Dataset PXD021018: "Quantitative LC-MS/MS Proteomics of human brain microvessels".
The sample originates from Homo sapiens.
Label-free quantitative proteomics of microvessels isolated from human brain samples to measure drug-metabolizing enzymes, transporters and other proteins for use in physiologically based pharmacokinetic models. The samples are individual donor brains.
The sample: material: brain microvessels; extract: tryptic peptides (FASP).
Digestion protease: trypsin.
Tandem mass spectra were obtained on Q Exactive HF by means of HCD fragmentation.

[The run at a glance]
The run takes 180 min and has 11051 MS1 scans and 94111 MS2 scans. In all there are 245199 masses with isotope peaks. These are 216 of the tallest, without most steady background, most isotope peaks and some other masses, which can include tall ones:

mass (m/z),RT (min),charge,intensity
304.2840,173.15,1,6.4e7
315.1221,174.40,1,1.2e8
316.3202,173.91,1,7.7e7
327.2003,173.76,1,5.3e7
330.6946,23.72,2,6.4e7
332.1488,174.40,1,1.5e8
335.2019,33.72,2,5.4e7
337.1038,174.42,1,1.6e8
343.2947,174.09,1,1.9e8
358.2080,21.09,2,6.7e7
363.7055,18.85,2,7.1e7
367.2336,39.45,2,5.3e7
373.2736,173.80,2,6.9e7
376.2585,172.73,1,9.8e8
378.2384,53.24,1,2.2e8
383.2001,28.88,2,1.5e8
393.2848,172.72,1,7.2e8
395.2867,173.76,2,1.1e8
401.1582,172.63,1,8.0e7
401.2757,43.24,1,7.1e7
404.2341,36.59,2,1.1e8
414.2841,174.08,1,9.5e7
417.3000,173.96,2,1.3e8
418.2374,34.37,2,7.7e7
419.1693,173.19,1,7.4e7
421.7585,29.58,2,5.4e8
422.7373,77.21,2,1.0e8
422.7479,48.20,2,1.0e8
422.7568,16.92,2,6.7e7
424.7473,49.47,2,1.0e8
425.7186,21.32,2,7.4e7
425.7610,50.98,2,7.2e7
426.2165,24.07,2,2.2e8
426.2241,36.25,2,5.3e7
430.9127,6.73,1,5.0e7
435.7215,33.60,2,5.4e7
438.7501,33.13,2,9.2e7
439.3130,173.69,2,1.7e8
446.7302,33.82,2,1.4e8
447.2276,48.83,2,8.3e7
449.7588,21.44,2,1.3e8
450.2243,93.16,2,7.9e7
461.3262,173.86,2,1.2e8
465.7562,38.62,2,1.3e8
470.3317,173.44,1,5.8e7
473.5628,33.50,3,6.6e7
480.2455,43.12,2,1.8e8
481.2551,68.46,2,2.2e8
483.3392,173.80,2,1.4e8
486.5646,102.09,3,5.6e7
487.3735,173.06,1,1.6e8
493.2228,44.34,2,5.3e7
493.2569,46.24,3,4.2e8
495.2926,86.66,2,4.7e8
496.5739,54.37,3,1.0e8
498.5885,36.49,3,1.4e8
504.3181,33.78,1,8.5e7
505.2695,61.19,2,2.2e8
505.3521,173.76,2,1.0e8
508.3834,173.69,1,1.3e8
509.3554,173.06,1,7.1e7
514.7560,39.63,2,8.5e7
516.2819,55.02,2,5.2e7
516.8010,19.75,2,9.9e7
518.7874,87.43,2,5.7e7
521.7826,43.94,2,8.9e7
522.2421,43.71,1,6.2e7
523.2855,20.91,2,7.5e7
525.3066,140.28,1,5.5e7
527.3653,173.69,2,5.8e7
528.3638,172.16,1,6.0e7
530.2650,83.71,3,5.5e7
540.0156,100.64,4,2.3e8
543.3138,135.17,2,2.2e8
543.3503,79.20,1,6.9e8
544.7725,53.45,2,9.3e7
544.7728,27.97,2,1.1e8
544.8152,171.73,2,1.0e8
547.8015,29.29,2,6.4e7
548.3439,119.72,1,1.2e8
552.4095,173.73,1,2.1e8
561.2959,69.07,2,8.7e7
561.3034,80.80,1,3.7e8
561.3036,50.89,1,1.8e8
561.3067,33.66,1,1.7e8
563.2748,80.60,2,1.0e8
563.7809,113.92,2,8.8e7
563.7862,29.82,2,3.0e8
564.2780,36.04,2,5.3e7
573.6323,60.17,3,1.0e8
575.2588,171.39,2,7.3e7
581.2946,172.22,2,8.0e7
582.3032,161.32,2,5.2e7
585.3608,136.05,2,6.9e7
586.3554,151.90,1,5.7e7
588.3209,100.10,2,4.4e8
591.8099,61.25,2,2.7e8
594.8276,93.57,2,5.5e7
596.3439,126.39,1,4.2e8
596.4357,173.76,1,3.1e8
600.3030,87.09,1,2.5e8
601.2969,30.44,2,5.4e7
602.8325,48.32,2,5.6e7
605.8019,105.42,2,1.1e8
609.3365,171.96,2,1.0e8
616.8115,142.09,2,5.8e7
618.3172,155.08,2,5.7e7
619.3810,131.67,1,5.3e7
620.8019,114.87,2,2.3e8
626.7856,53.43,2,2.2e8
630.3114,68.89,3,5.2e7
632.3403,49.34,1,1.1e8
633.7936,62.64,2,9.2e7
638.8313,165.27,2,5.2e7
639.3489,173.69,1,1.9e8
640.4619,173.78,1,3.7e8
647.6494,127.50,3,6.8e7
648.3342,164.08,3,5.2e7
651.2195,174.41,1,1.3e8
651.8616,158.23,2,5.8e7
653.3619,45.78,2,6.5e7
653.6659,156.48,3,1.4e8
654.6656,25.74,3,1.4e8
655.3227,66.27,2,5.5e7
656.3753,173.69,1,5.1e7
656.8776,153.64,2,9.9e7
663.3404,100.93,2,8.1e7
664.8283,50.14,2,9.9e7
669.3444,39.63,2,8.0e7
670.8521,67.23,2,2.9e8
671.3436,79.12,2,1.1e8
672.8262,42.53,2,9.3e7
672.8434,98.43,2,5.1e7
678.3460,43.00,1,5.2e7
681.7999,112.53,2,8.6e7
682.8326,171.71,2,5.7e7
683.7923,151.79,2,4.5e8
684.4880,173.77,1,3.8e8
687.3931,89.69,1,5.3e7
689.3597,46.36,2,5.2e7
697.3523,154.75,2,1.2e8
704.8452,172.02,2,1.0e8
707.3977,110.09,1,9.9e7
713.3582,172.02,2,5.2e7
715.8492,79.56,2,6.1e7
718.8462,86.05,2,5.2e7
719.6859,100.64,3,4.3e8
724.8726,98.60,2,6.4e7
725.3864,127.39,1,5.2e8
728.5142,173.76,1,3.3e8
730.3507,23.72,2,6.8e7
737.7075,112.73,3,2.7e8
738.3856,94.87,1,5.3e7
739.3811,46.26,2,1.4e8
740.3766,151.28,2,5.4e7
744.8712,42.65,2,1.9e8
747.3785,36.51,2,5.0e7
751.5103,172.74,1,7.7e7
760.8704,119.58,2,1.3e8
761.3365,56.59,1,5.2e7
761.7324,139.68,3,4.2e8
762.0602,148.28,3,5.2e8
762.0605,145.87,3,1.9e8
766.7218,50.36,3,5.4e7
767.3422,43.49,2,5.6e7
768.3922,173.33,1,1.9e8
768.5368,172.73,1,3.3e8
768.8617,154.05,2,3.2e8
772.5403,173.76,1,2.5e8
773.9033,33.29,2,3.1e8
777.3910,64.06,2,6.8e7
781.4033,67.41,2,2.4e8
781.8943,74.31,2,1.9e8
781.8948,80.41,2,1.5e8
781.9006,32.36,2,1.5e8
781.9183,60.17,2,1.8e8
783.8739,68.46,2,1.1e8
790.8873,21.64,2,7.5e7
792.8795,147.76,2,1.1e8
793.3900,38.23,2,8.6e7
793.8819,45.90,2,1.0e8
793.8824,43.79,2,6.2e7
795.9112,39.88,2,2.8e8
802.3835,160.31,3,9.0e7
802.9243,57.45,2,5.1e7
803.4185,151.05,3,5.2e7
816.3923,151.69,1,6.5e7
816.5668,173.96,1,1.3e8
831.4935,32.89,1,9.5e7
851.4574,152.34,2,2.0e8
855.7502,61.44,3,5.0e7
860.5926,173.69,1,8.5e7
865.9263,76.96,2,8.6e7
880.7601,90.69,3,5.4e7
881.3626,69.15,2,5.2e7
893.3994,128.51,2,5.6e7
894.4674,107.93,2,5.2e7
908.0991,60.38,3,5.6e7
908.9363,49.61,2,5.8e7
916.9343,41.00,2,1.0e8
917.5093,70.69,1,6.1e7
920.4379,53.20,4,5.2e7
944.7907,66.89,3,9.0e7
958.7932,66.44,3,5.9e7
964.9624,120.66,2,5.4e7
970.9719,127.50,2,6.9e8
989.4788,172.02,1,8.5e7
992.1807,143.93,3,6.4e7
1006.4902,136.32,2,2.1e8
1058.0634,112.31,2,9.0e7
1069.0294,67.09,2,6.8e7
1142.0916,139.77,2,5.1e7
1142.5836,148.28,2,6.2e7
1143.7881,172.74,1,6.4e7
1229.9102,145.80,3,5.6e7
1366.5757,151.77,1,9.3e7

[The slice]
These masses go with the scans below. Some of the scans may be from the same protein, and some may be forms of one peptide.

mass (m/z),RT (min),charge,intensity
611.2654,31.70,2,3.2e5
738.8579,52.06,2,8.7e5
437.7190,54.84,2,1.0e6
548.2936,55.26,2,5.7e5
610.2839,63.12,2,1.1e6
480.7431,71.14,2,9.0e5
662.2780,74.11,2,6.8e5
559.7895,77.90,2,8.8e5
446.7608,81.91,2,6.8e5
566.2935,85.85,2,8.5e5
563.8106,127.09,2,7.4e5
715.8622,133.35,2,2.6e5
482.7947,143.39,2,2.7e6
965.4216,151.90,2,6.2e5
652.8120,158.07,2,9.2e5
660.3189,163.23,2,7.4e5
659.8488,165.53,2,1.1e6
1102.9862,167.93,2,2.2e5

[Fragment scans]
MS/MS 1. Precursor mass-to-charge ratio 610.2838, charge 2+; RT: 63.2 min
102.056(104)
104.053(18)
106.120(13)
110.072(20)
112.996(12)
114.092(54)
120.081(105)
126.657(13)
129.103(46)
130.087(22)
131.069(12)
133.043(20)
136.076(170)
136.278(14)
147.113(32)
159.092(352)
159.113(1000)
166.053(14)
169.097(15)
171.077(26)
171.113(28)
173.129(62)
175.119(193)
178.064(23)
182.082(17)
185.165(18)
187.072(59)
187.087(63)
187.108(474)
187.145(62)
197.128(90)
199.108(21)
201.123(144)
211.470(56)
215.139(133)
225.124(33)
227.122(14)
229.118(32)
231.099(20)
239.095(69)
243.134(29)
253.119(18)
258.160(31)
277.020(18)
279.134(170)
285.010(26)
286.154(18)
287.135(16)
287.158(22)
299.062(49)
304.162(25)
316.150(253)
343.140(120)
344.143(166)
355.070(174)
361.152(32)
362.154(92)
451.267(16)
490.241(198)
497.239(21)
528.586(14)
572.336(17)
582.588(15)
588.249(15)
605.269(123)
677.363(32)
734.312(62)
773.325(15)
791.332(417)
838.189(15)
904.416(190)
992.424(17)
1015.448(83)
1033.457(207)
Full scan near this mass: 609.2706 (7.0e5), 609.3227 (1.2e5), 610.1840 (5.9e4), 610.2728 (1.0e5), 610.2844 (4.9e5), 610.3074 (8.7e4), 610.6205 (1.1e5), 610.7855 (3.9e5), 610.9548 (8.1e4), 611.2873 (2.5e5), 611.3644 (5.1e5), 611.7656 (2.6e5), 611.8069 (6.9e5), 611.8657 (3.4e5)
Possible identities:
* SVELGEDWER - 99%
Protein: Spectrin alpha chain, erythrocytic 1 (SPTA1, P02549)
Labelled peaks:
| m/z | ion |
|---|---|
| 102.056 | imm E |
| 159.092 | imm W |
| 159.113 | a2 |
| 169.097 | b2-H2O |
| 171.113 | internal LG |
| 175.119 | y1 |
| 187.072 | internal GE |
| 187.108 | b2 |
| 201.123 | internal VE-CO |
| 215.139 | internal EL-CO |
| 225.124 | internal EL-H2O |
| 229.118 | internal VE |
| 243.134 | internal EL |
| 286.154 | y2-H2O |
| 287.135 | y2-NH3 |
| 304.162 | y2 |
| 316.150 | b3 |
| 490.241 | y3 |
| 605.269 | y4 |
| 734.312 | y5 |
| 773.325 | y6-H2O |
| 791.332 | y6 |
| 904.416 | y7 |
| 1015.448 | y8-H2O |
| 1033.457 | y8 |

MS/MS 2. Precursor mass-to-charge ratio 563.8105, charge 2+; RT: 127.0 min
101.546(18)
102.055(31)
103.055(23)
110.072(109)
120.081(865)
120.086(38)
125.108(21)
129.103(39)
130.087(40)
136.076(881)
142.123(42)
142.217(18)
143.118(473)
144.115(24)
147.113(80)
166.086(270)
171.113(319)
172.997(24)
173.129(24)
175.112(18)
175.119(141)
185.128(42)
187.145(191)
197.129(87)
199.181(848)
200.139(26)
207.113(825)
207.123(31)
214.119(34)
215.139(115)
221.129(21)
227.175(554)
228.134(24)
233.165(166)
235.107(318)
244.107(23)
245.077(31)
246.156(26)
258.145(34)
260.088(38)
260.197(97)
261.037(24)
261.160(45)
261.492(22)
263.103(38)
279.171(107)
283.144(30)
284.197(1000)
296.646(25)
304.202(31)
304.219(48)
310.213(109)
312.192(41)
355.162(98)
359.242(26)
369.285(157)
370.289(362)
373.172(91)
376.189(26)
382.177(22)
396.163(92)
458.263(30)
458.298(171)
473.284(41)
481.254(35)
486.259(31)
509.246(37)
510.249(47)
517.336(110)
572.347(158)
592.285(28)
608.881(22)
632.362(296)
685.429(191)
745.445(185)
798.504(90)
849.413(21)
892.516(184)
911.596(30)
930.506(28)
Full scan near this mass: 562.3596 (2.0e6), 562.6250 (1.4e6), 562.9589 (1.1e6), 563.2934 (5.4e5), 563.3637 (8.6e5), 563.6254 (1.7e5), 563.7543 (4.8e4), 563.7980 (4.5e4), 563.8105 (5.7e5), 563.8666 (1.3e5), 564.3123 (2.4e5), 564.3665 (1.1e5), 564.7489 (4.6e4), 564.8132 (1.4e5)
Possible identities:
* AYFLDGSLLK - 99%
Protein: Spectrin alpha chain, erythrocytic 1 (SPTA1, P02549)
Labelled peaks:
| m/z | ion |
|---|---|
| 120.081 | imm F |
| 129.103 | y1-H2O |
| 130.087 | y1-NH3 |
| 136.076 | imm Y |
| 147.113 | y1 |
| 207.113 | a2 |
| 235.107 | b2 |
| 258.145 | internal GSL |
| 260.088 | internal DGS |
| 260.197 | y2 |
| 373.172 | internal LDGS |
| 376.189 | internal FLD |
| 382.177 | b3 |
| 517.336 | y5 |
| 632.362 | y6 |
| 745.445 | y7 |
| 849.413 | b8-H2O |
| 892.516 | y8 |

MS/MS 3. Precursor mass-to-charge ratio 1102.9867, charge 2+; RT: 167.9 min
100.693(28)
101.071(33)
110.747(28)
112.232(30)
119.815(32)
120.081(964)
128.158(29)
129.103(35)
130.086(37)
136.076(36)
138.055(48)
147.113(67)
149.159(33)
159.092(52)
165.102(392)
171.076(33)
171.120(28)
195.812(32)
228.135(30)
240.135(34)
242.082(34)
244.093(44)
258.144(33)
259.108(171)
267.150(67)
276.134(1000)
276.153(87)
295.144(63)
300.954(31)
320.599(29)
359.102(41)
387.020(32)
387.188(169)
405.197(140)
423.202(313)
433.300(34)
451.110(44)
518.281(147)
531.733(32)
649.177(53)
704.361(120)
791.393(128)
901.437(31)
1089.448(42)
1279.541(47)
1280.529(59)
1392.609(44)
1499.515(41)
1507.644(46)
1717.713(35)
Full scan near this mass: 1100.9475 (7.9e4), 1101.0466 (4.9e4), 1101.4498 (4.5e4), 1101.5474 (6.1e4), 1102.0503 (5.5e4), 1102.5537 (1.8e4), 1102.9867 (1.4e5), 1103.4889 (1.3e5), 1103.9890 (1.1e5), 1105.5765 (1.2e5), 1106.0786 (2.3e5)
Possible identities:
* FQFFQDLDDEESWIEEK - 99%
Protein: Spectrin alpha chain, erythrocytic 1 (SPTA1, P02549)
Labelled peaks:
| m/z | ion |
|---|---|
| 101.071 | imm Q |
| 120.081 | imm F |
| 129.103 | y1-H2O |
| 130.086 | y1-NH3 |
| 147.113 | y1 |
| 159.092 | imm W |
| 244.093 | internal QD |
| 258.144 | y2-H2O |
| 259.108 | b2-NH3 |
| 267.150 | internal FF-CO |
| 276.134 | b2 |
| 276.153 | y2 |
| 295.144 | internal FF |
| 387.188 | y3-H2O |
| 405.197 | y3 |
| 423.202 | b3 |
| 518.281 | y4 |
| 704.361 | y5 |
| 791.393 | y6 |
| 1279.541 | y10 |
| 1392.609 | y11 |
| 1507.644 | y12 |

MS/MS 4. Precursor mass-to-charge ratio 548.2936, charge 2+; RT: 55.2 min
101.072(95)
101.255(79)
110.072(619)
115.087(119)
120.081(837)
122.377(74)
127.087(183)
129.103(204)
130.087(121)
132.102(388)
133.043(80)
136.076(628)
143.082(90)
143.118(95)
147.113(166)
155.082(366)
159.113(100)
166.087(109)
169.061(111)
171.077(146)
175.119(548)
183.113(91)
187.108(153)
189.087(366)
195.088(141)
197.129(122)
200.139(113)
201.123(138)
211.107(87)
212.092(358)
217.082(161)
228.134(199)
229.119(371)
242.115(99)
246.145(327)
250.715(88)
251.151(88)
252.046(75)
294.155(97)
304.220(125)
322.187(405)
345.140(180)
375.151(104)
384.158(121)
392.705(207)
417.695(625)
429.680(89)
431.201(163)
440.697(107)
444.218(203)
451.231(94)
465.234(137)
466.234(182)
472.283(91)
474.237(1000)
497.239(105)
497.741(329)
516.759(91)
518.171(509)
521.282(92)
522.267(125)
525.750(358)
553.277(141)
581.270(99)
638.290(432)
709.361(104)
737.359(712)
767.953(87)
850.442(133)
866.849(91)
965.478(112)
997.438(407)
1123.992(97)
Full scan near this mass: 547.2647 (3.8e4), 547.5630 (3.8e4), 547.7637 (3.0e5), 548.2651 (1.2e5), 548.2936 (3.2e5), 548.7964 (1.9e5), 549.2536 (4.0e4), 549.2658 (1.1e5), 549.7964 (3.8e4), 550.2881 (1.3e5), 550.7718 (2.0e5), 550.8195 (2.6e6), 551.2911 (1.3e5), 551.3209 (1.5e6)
Possible identities:
* SEQVHGVINL - 99%
Protein: Spectrin alpha chain, erythrocytic 1 (SPTA1, P02549)
Labelled peaks:
| m/z | ion |
|---|---|
| 101.072 | imm Q |
| 110.072 | imm H |
| 132.102 | y1 |
| 189.087 | a2 |
| 217.082 | b2 |
| 228.134 | y2-H2O |
| 229.119 | y2-NH3 |
| 246.145 | y2 |
| 294.155 | internal VHG |
| 345.140 | b3 |
| 474.237 | b9-NH3++ |
| 553.277 | a5 |
| 581.270 | b5 |
| 638.290 | b6 |
| 709.361 | a7 |
| 737.359 | b7 |
| 850.442 | b8 |

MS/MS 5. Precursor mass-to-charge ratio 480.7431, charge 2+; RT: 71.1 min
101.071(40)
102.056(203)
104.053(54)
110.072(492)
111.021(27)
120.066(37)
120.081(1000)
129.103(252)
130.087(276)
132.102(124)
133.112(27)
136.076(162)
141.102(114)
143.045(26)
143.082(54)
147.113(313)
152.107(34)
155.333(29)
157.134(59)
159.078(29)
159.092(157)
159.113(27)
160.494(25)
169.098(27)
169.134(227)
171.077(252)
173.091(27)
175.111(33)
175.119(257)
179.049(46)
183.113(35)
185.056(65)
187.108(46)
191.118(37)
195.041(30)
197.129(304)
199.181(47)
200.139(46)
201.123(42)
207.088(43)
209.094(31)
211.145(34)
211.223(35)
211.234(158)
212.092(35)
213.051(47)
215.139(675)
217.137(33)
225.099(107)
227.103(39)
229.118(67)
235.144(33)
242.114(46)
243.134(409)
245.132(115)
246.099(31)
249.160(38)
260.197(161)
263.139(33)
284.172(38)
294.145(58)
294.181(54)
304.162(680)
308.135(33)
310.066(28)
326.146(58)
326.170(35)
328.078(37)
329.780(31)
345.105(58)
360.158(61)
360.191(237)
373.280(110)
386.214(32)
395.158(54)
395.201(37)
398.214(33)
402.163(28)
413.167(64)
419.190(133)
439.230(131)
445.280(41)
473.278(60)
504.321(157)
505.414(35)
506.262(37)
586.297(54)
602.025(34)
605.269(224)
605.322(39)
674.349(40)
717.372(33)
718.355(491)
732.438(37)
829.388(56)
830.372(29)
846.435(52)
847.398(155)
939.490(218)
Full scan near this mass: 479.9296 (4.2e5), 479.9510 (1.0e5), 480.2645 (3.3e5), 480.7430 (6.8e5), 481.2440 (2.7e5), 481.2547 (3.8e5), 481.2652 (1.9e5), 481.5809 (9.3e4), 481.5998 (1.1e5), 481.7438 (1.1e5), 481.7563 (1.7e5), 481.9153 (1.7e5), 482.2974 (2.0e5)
Possible identities:
* LELWDER - 99%
Protein: Spectrin alpha chain, erythrocytic 1 (SPTA1, P02549)
Labelled peaks:
| m/z | ion |
|---|---|
| 102.056 | imm E |
| 159.092 | imm W |
| 175.119 | y1 |
| 215.139 | a2 |
| 243.134 | b2 |
| 304.162 | y2 |
| 402.163 | y3-NH3 |
| 419.190 | y3 |
| 605.269 | y4 |
| 718.355 | y5 |
| 829.388 | y6-H2O |
| 830.372 | y6-NH3 |
| 847.398 | y6 |

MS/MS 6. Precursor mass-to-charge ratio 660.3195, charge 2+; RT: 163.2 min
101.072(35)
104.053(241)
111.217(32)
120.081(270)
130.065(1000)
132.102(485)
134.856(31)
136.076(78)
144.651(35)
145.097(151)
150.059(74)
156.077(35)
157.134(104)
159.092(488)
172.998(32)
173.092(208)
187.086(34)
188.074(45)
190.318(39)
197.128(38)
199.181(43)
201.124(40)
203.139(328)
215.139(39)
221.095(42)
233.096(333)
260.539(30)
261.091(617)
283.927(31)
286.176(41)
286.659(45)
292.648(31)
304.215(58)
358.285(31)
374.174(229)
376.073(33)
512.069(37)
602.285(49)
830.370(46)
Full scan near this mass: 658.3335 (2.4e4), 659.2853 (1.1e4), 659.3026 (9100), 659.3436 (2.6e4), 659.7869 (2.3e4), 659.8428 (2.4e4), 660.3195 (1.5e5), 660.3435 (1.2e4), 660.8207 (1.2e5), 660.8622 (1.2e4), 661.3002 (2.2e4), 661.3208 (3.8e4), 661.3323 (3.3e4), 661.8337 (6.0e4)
Possible identities:
* MEILDNNWTAL - 99%
Protein: Spectrin alpha chain, erythrocytic 1 (SPTA1, P02549)
Labelled peaks:
| m/z | ion |
|---|---|
| 104.053 | imm M |
| 132.102 | y1 |
| 145.097 | internal TA-CO |
| 159.092 | imm W |
| 173.092 | internal TA |
| 203.139 | y2 |
| 233.096 | a2 |
| 261.091 | b2 |
| 286.176 | y3-H2O |
| 374.174 | b3 |
| 602.285 | b5 |
| 830.370 | b7 |

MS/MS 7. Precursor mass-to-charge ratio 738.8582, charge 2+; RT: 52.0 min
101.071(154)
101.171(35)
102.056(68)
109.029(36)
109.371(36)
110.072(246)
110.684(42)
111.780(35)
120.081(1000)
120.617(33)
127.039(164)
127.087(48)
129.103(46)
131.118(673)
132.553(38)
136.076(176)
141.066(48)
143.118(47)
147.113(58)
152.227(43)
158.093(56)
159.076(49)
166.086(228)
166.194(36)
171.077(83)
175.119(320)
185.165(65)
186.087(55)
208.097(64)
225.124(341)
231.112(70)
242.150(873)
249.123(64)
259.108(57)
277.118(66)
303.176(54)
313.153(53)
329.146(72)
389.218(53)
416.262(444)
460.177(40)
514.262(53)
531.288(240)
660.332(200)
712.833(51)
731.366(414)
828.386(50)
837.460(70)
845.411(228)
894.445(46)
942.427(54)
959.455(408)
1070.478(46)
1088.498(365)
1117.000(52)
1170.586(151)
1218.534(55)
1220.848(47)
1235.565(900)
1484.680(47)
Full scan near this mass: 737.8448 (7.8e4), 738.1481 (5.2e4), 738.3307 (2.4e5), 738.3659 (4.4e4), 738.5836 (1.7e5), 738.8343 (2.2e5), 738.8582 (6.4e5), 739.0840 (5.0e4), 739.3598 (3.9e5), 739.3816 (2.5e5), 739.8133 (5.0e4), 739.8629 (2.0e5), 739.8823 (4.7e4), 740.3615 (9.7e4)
Possible identities:
* LQFENNAEDLQR - 99%
Protein: Spectrin alpha chain, erythrocytic 1 (SPTA1, P02549)
Labelled peaks:
| m/z | ion |
|---|---|
| 101.071 | imm Q |
| 102.056 | imm E |
| 120.081 | imm F |
| 158.093 | y1-NH3 |
| 175.119 | y1 |
| 186.087 | internal NA |
| 225.124 | b2-NH3 |
| 242.150 | b2 |
| 249.123 | internal FE-CO |
| 259.108 | internal FE-H2O |
| 277.118 | internal FE |
| 303.176 | y2 |
| 389.218 | b3 |
| 416.262 | y3 |
| 514.262 | y4-NH3 |
| 531.288 | y4 |
| 660.332 | y5 |
| 731.366 | y6 |
| 828.386 | y7-NH3 |
| 845.411 | y7 |
| 942.427 | y8-NH3 |
| 959.455 | y8 |
| 1070.478 | y9-H2O |
| 1088.498 | y9 |
| 1218.534 | y10-NH3 |
| 1235.565 | y10 |

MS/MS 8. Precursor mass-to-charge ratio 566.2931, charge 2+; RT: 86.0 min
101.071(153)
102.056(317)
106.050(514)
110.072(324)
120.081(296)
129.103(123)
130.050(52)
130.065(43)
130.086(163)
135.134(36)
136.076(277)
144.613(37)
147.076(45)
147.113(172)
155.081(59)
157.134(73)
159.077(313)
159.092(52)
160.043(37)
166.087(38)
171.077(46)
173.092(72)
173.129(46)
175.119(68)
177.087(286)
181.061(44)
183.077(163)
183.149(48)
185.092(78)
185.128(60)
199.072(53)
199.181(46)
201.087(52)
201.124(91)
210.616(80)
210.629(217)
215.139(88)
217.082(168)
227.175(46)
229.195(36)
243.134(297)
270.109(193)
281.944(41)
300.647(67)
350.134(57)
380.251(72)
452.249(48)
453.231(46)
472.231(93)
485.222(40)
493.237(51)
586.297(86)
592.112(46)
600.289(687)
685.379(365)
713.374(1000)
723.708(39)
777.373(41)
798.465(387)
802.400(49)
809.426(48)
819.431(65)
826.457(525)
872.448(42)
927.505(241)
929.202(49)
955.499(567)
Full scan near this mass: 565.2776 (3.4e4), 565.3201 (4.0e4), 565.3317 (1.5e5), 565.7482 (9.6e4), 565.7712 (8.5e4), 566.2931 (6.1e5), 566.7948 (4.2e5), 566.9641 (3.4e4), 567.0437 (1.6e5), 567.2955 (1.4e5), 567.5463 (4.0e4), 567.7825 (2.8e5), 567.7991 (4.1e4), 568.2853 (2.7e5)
Possible identities:
* RWEQLLEAS - 99%
Protein: Spectrin alpha chain, erythrocytic 1 (SPTA1, P02549)
Labelled peaks:
| m/z | ion |
|---|---|
| 101.071 | imm Q |
| 102.056 | imm E |
| 106.050 | y1 |
| 159.077 | y2-H2O |
| 159.092 | imm W |
| 173.092 | internal EA-CO |
| 177.087 | y2 |
| 183.077 | internal EA-H2O |
| 199.181 | internal LL-CO |
| 201.087 | internal EA |
| 215.139 | internal LE-CO |
| 227.175 | internal LL |
| 243.134 | internal LE |
| 300.647 | b4++ |
| 472.231 | b3 |
| 600.289 | b4 |
| 685.379 | a5 |
| 713.374 | b5 |
| 798.465 | a6 |
| 809.426 | b6-NH3 |
| 826.457 | b6 |
| 927.505 | a7 |
| 955.499 | b7 |

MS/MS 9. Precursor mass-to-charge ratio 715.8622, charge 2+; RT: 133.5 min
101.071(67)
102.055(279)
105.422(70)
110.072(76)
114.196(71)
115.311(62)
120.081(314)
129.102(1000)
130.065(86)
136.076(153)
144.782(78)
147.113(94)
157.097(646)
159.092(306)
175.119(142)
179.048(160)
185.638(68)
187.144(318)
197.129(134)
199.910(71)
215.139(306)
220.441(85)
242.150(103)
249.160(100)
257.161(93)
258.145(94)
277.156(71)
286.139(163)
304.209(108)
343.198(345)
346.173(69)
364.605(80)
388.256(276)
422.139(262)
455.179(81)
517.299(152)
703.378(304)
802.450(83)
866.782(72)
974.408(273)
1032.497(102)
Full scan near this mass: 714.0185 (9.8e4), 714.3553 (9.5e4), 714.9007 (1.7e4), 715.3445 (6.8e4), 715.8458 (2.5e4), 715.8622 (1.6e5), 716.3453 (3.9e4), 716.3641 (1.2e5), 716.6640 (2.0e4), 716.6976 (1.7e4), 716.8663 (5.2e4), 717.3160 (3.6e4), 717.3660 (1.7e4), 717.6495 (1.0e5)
Possible identities:
* GVELDDVWELQK - 99%
Protein: Spectrin alpha chain, erythrocytic 1 (SPTA1, P02549)
Labelled peaks:
| m/z | ion |
|---|---|
| 101.071 | imm Q |
| 102.055 | imm E |
| 129.102 | a2 |
| 147.113 | y1 |
| 157.097 | b2 |
| 159.092 | imm W |
| 242.150 | internal LQ |
| 257.161 | y2-H2O |
| 258.145 | a3 |
| 286.139 | b3 |
| 388.256 | y3 |
| 517.299 | y4 |
| 703.378 | y5 |
| 802.450 | y6 |
| 1032.497 | y8 |

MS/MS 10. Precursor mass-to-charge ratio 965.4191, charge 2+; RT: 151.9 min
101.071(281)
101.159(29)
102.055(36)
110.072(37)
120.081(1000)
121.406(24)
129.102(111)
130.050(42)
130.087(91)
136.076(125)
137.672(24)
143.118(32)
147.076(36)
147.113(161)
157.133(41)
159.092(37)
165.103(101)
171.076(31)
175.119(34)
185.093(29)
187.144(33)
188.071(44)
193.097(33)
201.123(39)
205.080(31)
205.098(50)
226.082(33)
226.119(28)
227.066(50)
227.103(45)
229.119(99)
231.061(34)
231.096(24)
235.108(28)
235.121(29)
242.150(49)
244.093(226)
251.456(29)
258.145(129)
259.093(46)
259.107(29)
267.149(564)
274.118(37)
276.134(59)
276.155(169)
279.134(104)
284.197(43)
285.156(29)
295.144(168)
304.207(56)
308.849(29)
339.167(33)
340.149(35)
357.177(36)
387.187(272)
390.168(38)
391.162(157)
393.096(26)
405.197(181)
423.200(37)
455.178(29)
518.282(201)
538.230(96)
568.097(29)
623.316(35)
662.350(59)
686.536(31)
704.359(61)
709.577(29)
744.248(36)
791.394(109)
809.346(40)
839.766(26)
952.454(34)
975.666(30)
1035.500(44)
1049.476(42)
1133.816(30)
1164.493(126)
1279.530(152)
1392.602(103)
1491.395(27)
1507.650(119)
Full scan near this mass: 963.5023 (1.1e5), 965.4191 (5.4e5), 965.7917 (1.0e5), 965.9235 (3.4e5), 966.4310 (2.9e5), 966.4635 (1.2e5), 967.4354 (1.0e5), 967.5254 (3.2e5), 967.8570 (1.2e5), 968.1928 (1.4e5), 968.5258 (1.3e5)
Compared with scan 3, this peptide measures about 275.14 Da lighter. Shared peaks include scan 3's y2, y3, y4, y5, y6, y10, y11 and y12.
Possible identities:
* FFQDLDDEESWIEEK - 99%
Protein: Spectrin alpha chain, erythrocytic 1 (SPTA1, P02549)
Labelled peaks:
| m/z | ion |
|---|---|
| 101.071 | imm Q |
| 102.055 | imm E |
| 120.081 | imm F |
| 129.102 | y1-H2O |
| 130.087 | y1-NH3 |
| 147.113 | y1 |
| 159.092 | imm W |
| 201.123 | internal DL-CO |
| 229.119 | internal DL |
| 231.061 | internal DD |
| 231.096 | internal EE-CO |
| 244.093 | internal QD |
| 258.145 | y2-H2O |
| 259.093 | internal EE |
| 267.149 | a2 |
| 274.118 | internal SW |
| 276.134 | internal FQ |
| 276.155 | y2 |
| 295.144 | b2 |
| 357.177 | internal QDL |
| 387.187 | y3-H2O |
| 391.162 | internal FQD |
| 405.197 | y3 |
| 423.200 | b3 |
| 518.282 | y4 |
| 538.230 | b4 |
| 704.359 | y5 |
| 791.394 | y6 |
| 809.346 | y13-H2O++ |
| 1049.476 | y8 |
| 1164.493 | y9 |
| 1279.530 | y10 |
| 1392.602 | y11 |
| 1507.650 | y12 |

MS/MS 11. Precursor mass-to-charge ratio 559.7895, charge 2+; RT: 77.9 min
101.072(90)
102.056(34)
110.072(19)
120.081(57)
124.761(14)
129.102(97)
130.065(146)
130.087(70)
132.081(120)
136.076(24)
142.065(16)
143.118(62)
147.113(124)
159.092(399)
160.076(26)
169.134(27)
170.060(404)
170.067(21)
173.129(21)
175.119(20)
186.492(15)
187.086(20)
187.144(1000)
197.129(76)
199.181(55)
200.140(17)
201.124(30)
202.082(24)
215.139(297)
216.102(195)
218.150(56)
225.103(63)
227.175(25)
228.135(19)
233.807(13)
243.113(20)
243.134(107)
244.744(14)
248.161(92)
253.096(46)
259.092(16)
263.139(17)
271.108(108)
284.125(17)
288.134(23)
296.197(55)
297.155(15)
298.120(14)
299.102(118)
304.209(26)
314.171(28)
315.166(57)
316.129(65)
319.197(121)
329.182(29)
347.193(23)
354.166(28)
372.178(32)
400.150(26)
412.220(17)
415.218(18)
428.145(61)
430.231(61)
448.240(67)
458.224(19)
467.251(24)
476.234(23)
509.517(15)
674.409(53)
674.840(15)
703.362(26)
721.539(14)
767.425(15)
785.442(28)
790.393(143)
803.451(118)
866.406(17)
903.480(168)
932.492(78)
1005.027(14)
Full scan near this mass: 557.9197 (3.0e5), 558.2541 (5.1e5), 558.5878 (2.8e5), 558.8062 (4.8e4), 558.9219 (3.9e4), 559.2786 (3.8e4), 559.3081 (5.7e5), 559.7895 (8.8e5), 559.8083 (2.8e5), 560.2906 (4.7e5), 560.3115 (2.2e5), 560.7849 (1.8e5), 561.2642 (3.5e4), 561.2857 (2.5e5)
Possible identities:
* WEELLEATK - 99%
Protein: Spectrin alpha chain, erythrocytic 1 (SPTA1, P02549)
Labelled peaks:
| m/z | ion |
|---|---|
| 102.056 | imm E |
| 129.102 | y1-H2O |
| 130.087 | y1-NH3 |
| 147.113 | y1 |
| 159.092 | imm W |
| 248.161 | y2 |
| 288.134 | a2 |
| 298.120 | b2-H2O |
| 314.171 | internal LEA |
| 316.129 | b2 |
| 319.197 | y3 |
| 354.166 | internal EEL-H2O |
| 372.178 | internal EEL |
| 415.218 | internal LEAT |
| 430.231 | y4-H2O |
| 448.240 | y4 |
| 674.409 | y6 |
| 785.442 | y7-H2O |
| 803.451 | y7 |
| 932.492 | y8 |

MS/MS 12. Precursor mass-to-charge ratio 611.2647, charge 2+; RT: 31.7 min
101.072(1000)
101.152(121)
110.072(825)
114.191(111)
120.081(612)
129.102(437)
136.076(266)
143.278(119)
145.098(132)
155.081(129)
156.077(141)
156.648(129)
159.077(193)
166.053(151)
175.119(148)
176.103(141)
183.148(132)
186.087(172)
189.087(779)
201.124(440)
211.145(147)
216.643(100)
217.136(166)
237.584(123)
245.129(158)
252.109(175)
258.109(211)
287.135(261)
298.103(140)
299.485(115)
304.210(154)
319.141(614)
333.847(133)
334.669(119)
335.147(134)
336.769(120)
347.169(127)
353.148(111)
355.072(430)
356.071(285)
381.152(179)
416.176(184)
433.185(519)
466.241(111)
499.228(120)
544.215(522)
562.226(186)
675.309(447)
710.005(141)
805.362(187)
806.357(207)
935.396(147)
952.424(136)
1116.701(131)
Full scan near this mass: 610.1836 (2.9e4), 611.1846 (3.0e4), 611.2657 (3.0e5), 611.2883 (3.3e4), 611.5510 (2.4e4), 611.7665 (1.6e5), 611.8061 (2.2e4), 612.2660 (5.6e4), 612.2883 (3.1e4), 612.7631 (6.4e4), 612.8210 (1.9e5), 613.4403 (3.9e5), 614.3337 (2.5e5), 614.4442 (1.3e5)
Possible identities:
* TGQEMIEGGHY - 99%
Protein: Spectrin alpha chain, erythrocytic 1 (SPTA1, P02549)
Labelled peaks:
| m/z | ion |
|---|---|
| 101.072 | imm Q |
| 110.072 | imm H |
| 136.076 | imm Y |
| 159.077 | b2 |
| 252.109 | internal GGH |
| 287.135 | b3 |
| 319.141 | y2 |
| 381.152 | internal EGGH |
| 416.176 | b4 |
| 433.185 | y4 |
| 544.215 | y5-H2O |
| 562.226 | y5 |
| 675.309 | y6 |
| 806.357 | y7 |
| 935.396 | y8 |

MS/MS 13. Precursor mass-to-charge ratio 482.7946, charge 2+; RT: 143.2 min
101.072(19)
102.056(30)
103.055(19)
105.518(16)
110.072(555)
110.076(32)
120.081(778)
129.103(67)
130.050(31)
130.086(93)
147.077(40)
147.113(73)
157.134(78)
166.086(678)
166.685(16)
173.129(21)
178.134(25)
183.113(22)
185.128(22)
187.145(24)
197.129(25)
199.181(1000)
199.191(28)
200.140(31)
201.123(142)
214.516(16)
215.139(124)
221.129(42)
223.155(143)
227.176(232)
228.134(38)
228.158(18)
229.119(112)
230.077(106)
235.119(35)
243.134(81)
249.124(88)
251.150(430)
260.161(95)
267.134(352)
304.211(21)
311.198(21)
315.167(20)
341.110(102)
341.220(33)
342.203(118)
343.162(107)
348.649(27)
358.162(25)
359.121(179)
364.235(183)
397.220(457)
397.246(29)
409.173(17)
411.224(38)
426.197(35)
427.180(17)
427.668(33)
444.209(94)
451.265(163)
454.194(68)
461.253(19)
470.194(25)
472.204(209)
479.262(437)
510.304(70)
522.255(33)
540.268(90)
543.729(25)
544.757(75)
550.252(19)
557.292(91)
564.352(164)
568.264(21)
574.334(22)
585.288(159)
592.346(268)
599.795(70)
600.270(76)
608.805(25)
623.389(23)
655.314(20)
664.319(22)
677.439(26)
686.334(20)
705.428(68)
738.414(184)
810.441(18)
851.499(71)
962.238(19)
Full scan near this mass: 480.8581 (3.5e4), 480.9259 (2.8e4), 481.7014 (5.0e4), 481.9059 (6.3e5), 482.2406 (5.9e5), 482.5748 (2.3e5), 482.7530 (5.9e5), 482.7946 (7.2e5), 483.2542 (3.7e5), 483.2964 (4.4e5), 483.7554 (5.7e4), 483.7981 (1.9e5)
Possible identities:
* LLDLLHLQ - 99%
Protein: Spectrin alpha chain, erythrocytic 1 (SPTA1, P02549)
Labelled peaks:
| m/z | ion |
|---|---|
| 101.072 | imm Q |
| 110.072 | imm H |
| 130.050 | y1-NH3 |
| 147.077 | y1 |
| 199.181 | a2 |
| 227.176 | b2 |
| 243.134 | y2-NH3 |
| 260.161 | y2 |
| 342.203 | b3 |
| 364.235 | internal LLH |
| 397.220 | y3 |
| 479.262 | internal DLLH |
| 510.304 | y4 |
| 623.389 | y5 |
| 677.439 | a6 |
| 705.428 | b6 |
| 738.414 | y6 |
| 851.499 | y7 |

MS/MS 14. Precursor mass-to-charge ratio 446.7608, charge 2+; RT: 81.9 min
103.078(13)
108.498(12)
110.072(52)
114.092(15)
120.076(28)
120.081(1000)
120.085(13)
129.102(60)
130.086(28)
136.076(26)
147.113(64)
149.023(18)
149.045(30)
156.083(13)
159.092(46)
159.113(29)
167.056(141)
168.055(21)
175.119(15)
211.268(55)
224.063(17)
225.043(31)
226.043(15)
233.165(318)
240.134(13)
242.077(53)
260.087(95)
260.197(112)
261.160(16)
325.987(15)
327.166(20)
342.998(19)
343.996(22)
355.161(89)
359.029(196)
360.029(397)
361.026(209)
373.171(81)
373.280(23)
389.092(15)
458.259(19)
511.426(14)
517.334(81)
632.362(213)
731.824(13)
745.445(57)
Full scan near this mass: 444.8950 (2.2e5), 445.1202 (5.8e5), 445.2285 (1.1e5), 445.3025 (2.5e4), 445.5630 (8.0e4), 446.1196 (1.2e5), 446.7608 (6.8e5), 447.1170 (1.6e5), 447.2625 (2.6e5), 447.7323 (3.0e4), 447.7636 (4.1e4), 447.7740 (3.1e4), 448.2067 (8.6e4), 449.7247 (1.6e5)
Compared with scan 2, the neutral mass is about 234.10 Da lighter. Shared peaks include that scan's y1, y2, y5, y6 and y7.
Possible identities:
* FLDGSLLK - 99%
Protein: Spectrin alpha chain, erythrocytic 1 (SPTA1, P02549)
Labelled peaks:
| m/z | ion |
|---|---|
| 120.081 | imm F |
| 129.102 | y1-H2O |
| 130.086 | y1-NH3 |
| 147.113 | y1 |
| 233.165 | a2 |
| 242.077 | internal DGS-H2O |
| 260.087 | internal DGS |
| 260.197 | y2 |
| 261.160 | b2 |
| 373.171 | internal LDGS |
| 373.280 | y3 |
| 517.334 | y5 |
| 632.362 | y6 |
| 745.445 | y7 |

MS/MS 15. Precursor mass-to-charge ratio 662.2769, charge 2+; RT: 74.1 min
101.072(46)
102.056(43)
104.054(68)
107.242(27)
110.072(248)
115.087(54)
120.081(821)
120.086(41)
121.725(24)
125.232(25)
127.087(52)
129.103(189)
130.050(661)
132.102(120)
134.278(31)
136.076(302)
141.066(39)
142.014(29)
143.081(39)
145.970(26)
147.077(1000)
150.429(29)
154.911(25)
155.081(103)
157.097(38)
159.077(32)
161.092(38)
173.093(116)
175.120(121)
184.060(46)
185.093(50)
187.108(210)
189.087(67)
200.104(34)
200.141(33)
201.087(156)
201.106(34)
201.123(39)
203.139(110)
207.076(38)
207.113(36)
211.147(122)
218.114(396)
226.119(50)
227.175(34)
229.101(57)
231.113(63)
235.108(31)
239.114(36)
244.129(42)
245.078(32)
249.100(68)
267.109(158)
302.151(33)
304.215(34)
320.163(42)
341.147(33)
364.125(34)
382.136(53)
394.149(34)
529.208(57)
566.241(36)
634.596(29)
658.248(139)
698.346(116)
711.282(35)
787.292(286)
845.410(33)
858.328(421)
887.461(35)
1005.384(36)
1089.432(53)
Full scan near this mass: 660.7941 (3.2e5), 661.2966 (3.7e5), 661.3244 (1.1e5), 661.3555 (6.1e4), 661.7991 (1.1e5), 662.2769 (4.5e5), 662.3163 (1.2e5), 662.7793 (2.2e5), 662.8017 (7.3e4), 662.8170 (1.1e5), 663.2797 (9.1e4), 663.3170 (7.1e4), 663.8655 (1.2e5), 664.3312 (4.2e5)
Possible identities:
* HEDFEEAFTAQ - 99%
Protein: Spectrin alpha chain, erythrocytic 1 (SPTA1, P02549)
Labelled peaks:
| m/z | ion |
|---|---|
| 101.072 | imm Q |
| 102.056 | imm E |
| 110.072 | imm H |
| 120.081 | imm F |
| 130.050 | y1-NH3 |
| 147.077 | y1 |
| 155.081 | internal TA-H2O |
| 173.093 | internal TA |
| 200.104 | y2-H2O |
| 201.087 | y2-NH3 |
| 218.114 | y2 |
| 239.114 | a2 |
| 245.078 | internal ED |
| 249.100 | b2-H2O |
| 267.109 | b2 |
| 302.151 | internal AFT-H2O |
| 320.163 | internal AFT |
| 364.125 | b3-H2O |
| 382.136 | b3 |
| 394.149 | b6++ |
| 529.208 | b4 |
| 658.248 | b5 |
| 787.292 | b6 |
| 858.328 | b7 |

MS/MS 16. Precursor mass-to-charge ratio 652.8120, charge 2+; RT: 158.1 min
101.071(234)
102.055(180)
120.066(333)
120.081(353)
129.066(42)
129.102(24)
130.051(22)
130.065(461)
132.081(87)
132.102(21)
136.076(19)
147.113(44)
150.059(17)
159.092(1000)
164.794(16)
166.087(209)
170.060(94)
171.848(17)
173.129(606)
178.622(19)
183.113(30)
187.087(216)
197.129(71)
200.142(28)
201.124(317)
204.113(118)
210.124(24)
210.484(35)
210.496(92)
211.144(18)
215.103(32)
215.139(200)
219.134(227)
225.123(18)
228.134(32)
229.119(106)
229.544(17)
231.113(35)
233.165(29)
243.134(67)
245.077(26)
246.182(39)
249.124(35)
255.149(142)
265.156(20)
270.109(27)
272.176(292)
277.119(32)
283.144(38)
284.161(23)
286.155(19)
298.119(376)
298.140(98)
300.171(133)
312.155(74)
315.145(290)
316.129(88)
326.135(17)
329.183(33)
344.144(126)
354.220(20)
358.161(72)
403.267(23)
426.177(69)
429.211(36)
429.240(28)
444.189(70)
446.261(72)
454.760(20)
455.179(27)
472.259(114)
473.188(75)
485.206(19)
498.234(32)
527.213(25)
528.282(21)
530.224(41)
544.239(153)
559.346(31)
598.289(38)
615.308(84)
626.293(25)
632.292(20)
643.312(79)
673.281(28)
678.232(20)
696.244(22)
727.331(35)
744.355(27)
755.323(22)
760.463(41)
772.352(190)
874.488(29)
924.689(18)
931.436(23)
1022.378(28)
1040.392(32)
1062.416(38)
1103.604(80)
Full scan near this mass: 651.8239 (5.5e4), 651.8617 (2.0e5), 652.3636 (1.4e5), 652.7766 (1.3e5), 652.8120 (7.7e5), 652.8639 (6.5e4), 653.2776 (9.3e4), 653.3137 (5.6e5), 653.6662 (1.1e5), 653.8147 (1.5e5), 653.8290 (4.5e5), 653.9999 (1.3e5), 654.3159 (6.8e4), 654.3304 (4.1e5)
Possible identities:
* WLEDVEWQVT - 99%
Protein: Spectrin alpha chain, erythrocytic 1 (SPTA1, P02549)
Labelled peaks:
| m/z | ion |
|---|---|
| 101.071 | imm Q |
| 102.055 | y1-H2O |
| 120.066 | y1 |
| 159.092 | imm W |
| 201.124 | y2-H2O |
| 219.134 | y2 |
| 272.176 | a2 |
| 300.171 | b2 |
| 326.135 | internal EDV-H2O |
| 329.183 | y3-H2O |
| 344.144 | internal EDV |
| 358.161 | internal LED |
| 426.177 | internal EWQ-H2O |
| 429.211 | b3 |
| 444.189 | internal EWQ |
| 473.188 | internal EDVE |
| 530.224 | internal DVEW |
| 544.239 | b4 |
| 643.312 | b5 |
| 744.355 | y6-NH3 |
| 772.352 | b6 |

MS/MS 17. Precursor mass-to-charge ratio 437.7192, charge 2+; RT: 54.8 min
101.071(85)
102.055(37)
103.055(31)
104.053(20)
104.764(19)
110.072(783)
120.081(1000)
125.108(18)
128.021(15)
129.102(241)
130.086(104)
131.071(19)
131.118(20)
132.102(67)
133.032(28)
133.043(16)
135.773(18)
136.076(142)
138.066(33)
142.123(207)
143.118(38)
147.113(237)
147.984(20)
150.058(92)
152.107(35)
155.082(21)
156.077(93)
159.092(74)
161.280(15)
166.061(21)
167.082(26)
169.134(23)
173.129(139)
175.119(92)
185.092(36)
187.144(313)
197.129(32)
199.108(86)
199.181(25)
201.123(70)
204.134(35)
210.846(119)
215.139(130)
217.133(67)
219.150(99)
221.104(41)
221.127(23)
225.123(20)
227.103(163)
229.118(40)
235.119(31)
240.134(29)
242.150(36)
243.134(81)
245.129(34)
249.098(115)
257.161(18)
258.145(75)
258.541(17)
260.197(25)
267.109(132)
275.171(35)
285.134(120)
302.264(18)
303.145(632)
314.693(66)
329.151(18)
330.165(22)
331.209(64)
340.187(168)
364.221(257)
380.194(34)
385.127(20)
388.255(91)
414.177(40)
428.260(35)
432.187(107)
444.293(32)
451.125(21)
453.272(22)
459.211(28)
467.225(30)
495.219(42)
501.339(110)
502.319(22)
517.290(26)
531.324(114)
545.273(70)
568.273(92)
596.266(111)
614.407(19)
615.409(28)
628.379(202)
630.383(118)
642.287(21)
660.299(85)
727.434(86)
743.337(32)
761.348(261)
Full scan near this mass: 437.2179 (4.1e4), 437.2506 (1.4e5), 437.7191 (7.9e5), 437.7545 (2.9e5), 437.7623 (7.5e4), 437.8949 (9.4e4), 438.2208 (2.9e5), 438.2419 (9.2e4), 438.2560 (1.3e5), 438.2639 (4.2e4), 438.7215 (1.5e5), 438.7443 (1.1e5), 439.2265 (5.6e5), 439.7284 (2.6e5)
Possible identities:
* ITDLEHF - 98%
Protein: Spectrin alpha chain, erythrocytic 1 (SPTA1, P02549)
Labelled peaks:
| m/z | ion |
|---|---|
| 102.055 | imm E |
| 110.072 | imm H |
| 120.081 | imm F |
| 187.144 | a2 |
| 197.129 | b2-H2O |
| 215.139 | b2 |
| 285.134 | y2-H2O |
| 303.145 | y2 |
| 330.165 | b3 |
| 380.194 | internal LEH |
| 414.177 | y3-H2O |
| 432.187 | y3 |
| 459.211 | internal TDLE |
| 495.219 | internal DLEH |
| 545.273 | y4 |
| 642.287 | y5-H2O |
| 660.299 | y5 |
| 743.337 | y6-H2O |
| 761.348 | y6 |

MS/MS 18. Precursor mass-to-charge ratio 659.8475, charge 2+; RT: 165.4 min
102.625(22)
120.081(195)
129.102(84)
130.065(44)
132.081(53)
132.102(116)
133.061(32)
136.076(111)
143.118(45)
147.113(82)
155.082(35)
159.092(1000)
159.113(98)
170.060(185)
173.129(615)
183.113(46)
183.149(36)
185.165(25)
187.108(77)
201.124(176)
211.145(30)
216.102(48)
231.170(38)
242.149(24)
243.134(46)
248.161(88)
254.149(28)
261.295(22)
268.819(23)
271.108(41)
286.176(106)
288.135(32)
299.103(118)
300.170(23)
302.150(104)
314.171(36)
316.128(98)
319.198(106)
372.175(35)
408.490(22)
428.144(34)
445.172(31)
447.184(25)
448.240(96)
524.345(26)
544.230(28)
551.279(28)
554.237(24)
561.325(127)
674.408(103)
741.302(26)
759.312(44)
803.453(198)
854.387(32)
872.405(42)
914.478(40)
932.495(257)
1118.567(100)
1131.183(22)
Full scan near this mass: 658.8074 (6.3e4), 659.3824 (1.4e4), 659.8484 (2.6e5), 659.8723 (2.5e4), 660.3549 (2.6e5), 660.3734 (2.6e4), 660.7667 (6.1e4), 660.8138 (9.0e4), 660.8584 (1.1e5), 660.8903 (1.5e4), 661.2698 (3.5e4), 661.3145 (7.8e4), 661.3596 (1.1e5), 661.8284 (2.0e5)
Compared with scan 11, this peptide measures about 200.12 Da heavier. Recurring here: that scan's y1, y2, y3, y4, y6, y7 and y8.
Possible identities:
* SLWEELLEATK - 99%
Protein: Spectrin alpha chain, erythrocytic 1 (SPTA1, P02549)
Labelled peaks:
| m/z | ion |
|---|---|
| 129.102 | y1-H2O |
| 147.113 | y1 |
| 159.092 | imm W |
| 173.129 | a2 |
| 183.113 | b2-H2O |
| 201.124 | b2 |
| 243.134 | internal EL |
| 248.161 | y2 |
| 288.135 | internal WE-CO |
| 300.170 | internal LW |
| 314.171 | internal LEA |
| 316.128 | internal WE |
| 319.198 | y3 |
| 372.175 | internal EEL |
| 445.172 | internal WEE |
| 448.240 | y4 |
| 551.279 | y9-NH3++ |
| 561.325 | y5 |
| 674.408 | y6 |
| 803.453 | y7 |
| 914.478 | y8-H2O |
| 932.495 | y8 |
| 1118.567 | y9 |

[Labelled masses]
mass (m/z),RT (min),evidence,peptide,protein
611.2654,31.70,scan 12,TGQEMIEGGHY,SPTA1
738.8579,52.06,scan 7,LQFENNAEDLQR,SPTA1
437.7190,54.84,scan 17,ITDLEHF,SPTA1
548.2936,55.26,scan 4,SEQVHGVINL,SPTA1
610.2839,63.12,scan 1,SVELGEDWER,SPTA1
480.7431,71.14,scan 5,LELWDER,SPTA1
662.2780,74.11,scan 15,HEDFEEAFTAQ,SPTA1
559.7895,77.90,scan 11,WEELLEATK,SPTA1
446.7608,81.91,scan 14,FLDGSLLK,SPTA1
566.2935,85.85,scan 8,RWEQLLEAS,SPTA1
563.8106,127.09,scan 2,AYFLDGSLLK,SPTA1
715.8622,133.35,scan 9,GVELDDVWELQK,SPTA1
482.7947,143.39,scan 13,LLDLLHLQ,SPTA1
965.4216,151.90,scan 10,FFQDLDDEESWIEEK,SPTA1
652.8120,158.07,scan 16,WLEDVEWQVT,SPTA1
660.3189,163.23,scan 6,MEILDNNWTAL,SPTA1
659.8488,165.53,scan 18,SLWEELLEATK,SPTA1
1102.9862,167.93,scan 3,FQFFQDLDDEESWIEEK,SPTA1

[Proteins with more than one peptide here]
- Scans 1, 2, 3, 4, 5, 6, 7, 8, 9, 10, 11, 12, 13, 14, 15, 16, 17 and 18: 18 peptides of Spectrin alpha chain, erythrocytic 1 (SPTA1, P02549). These scans cover residues 183-192, 451-468, 518-528, 643-653, 667-677, 690-711, 789-796, 1107-1118, 1450-1456, 1552-1561, 1716-1732, 2016-2024 and 2178-2187 of its 2419 residues.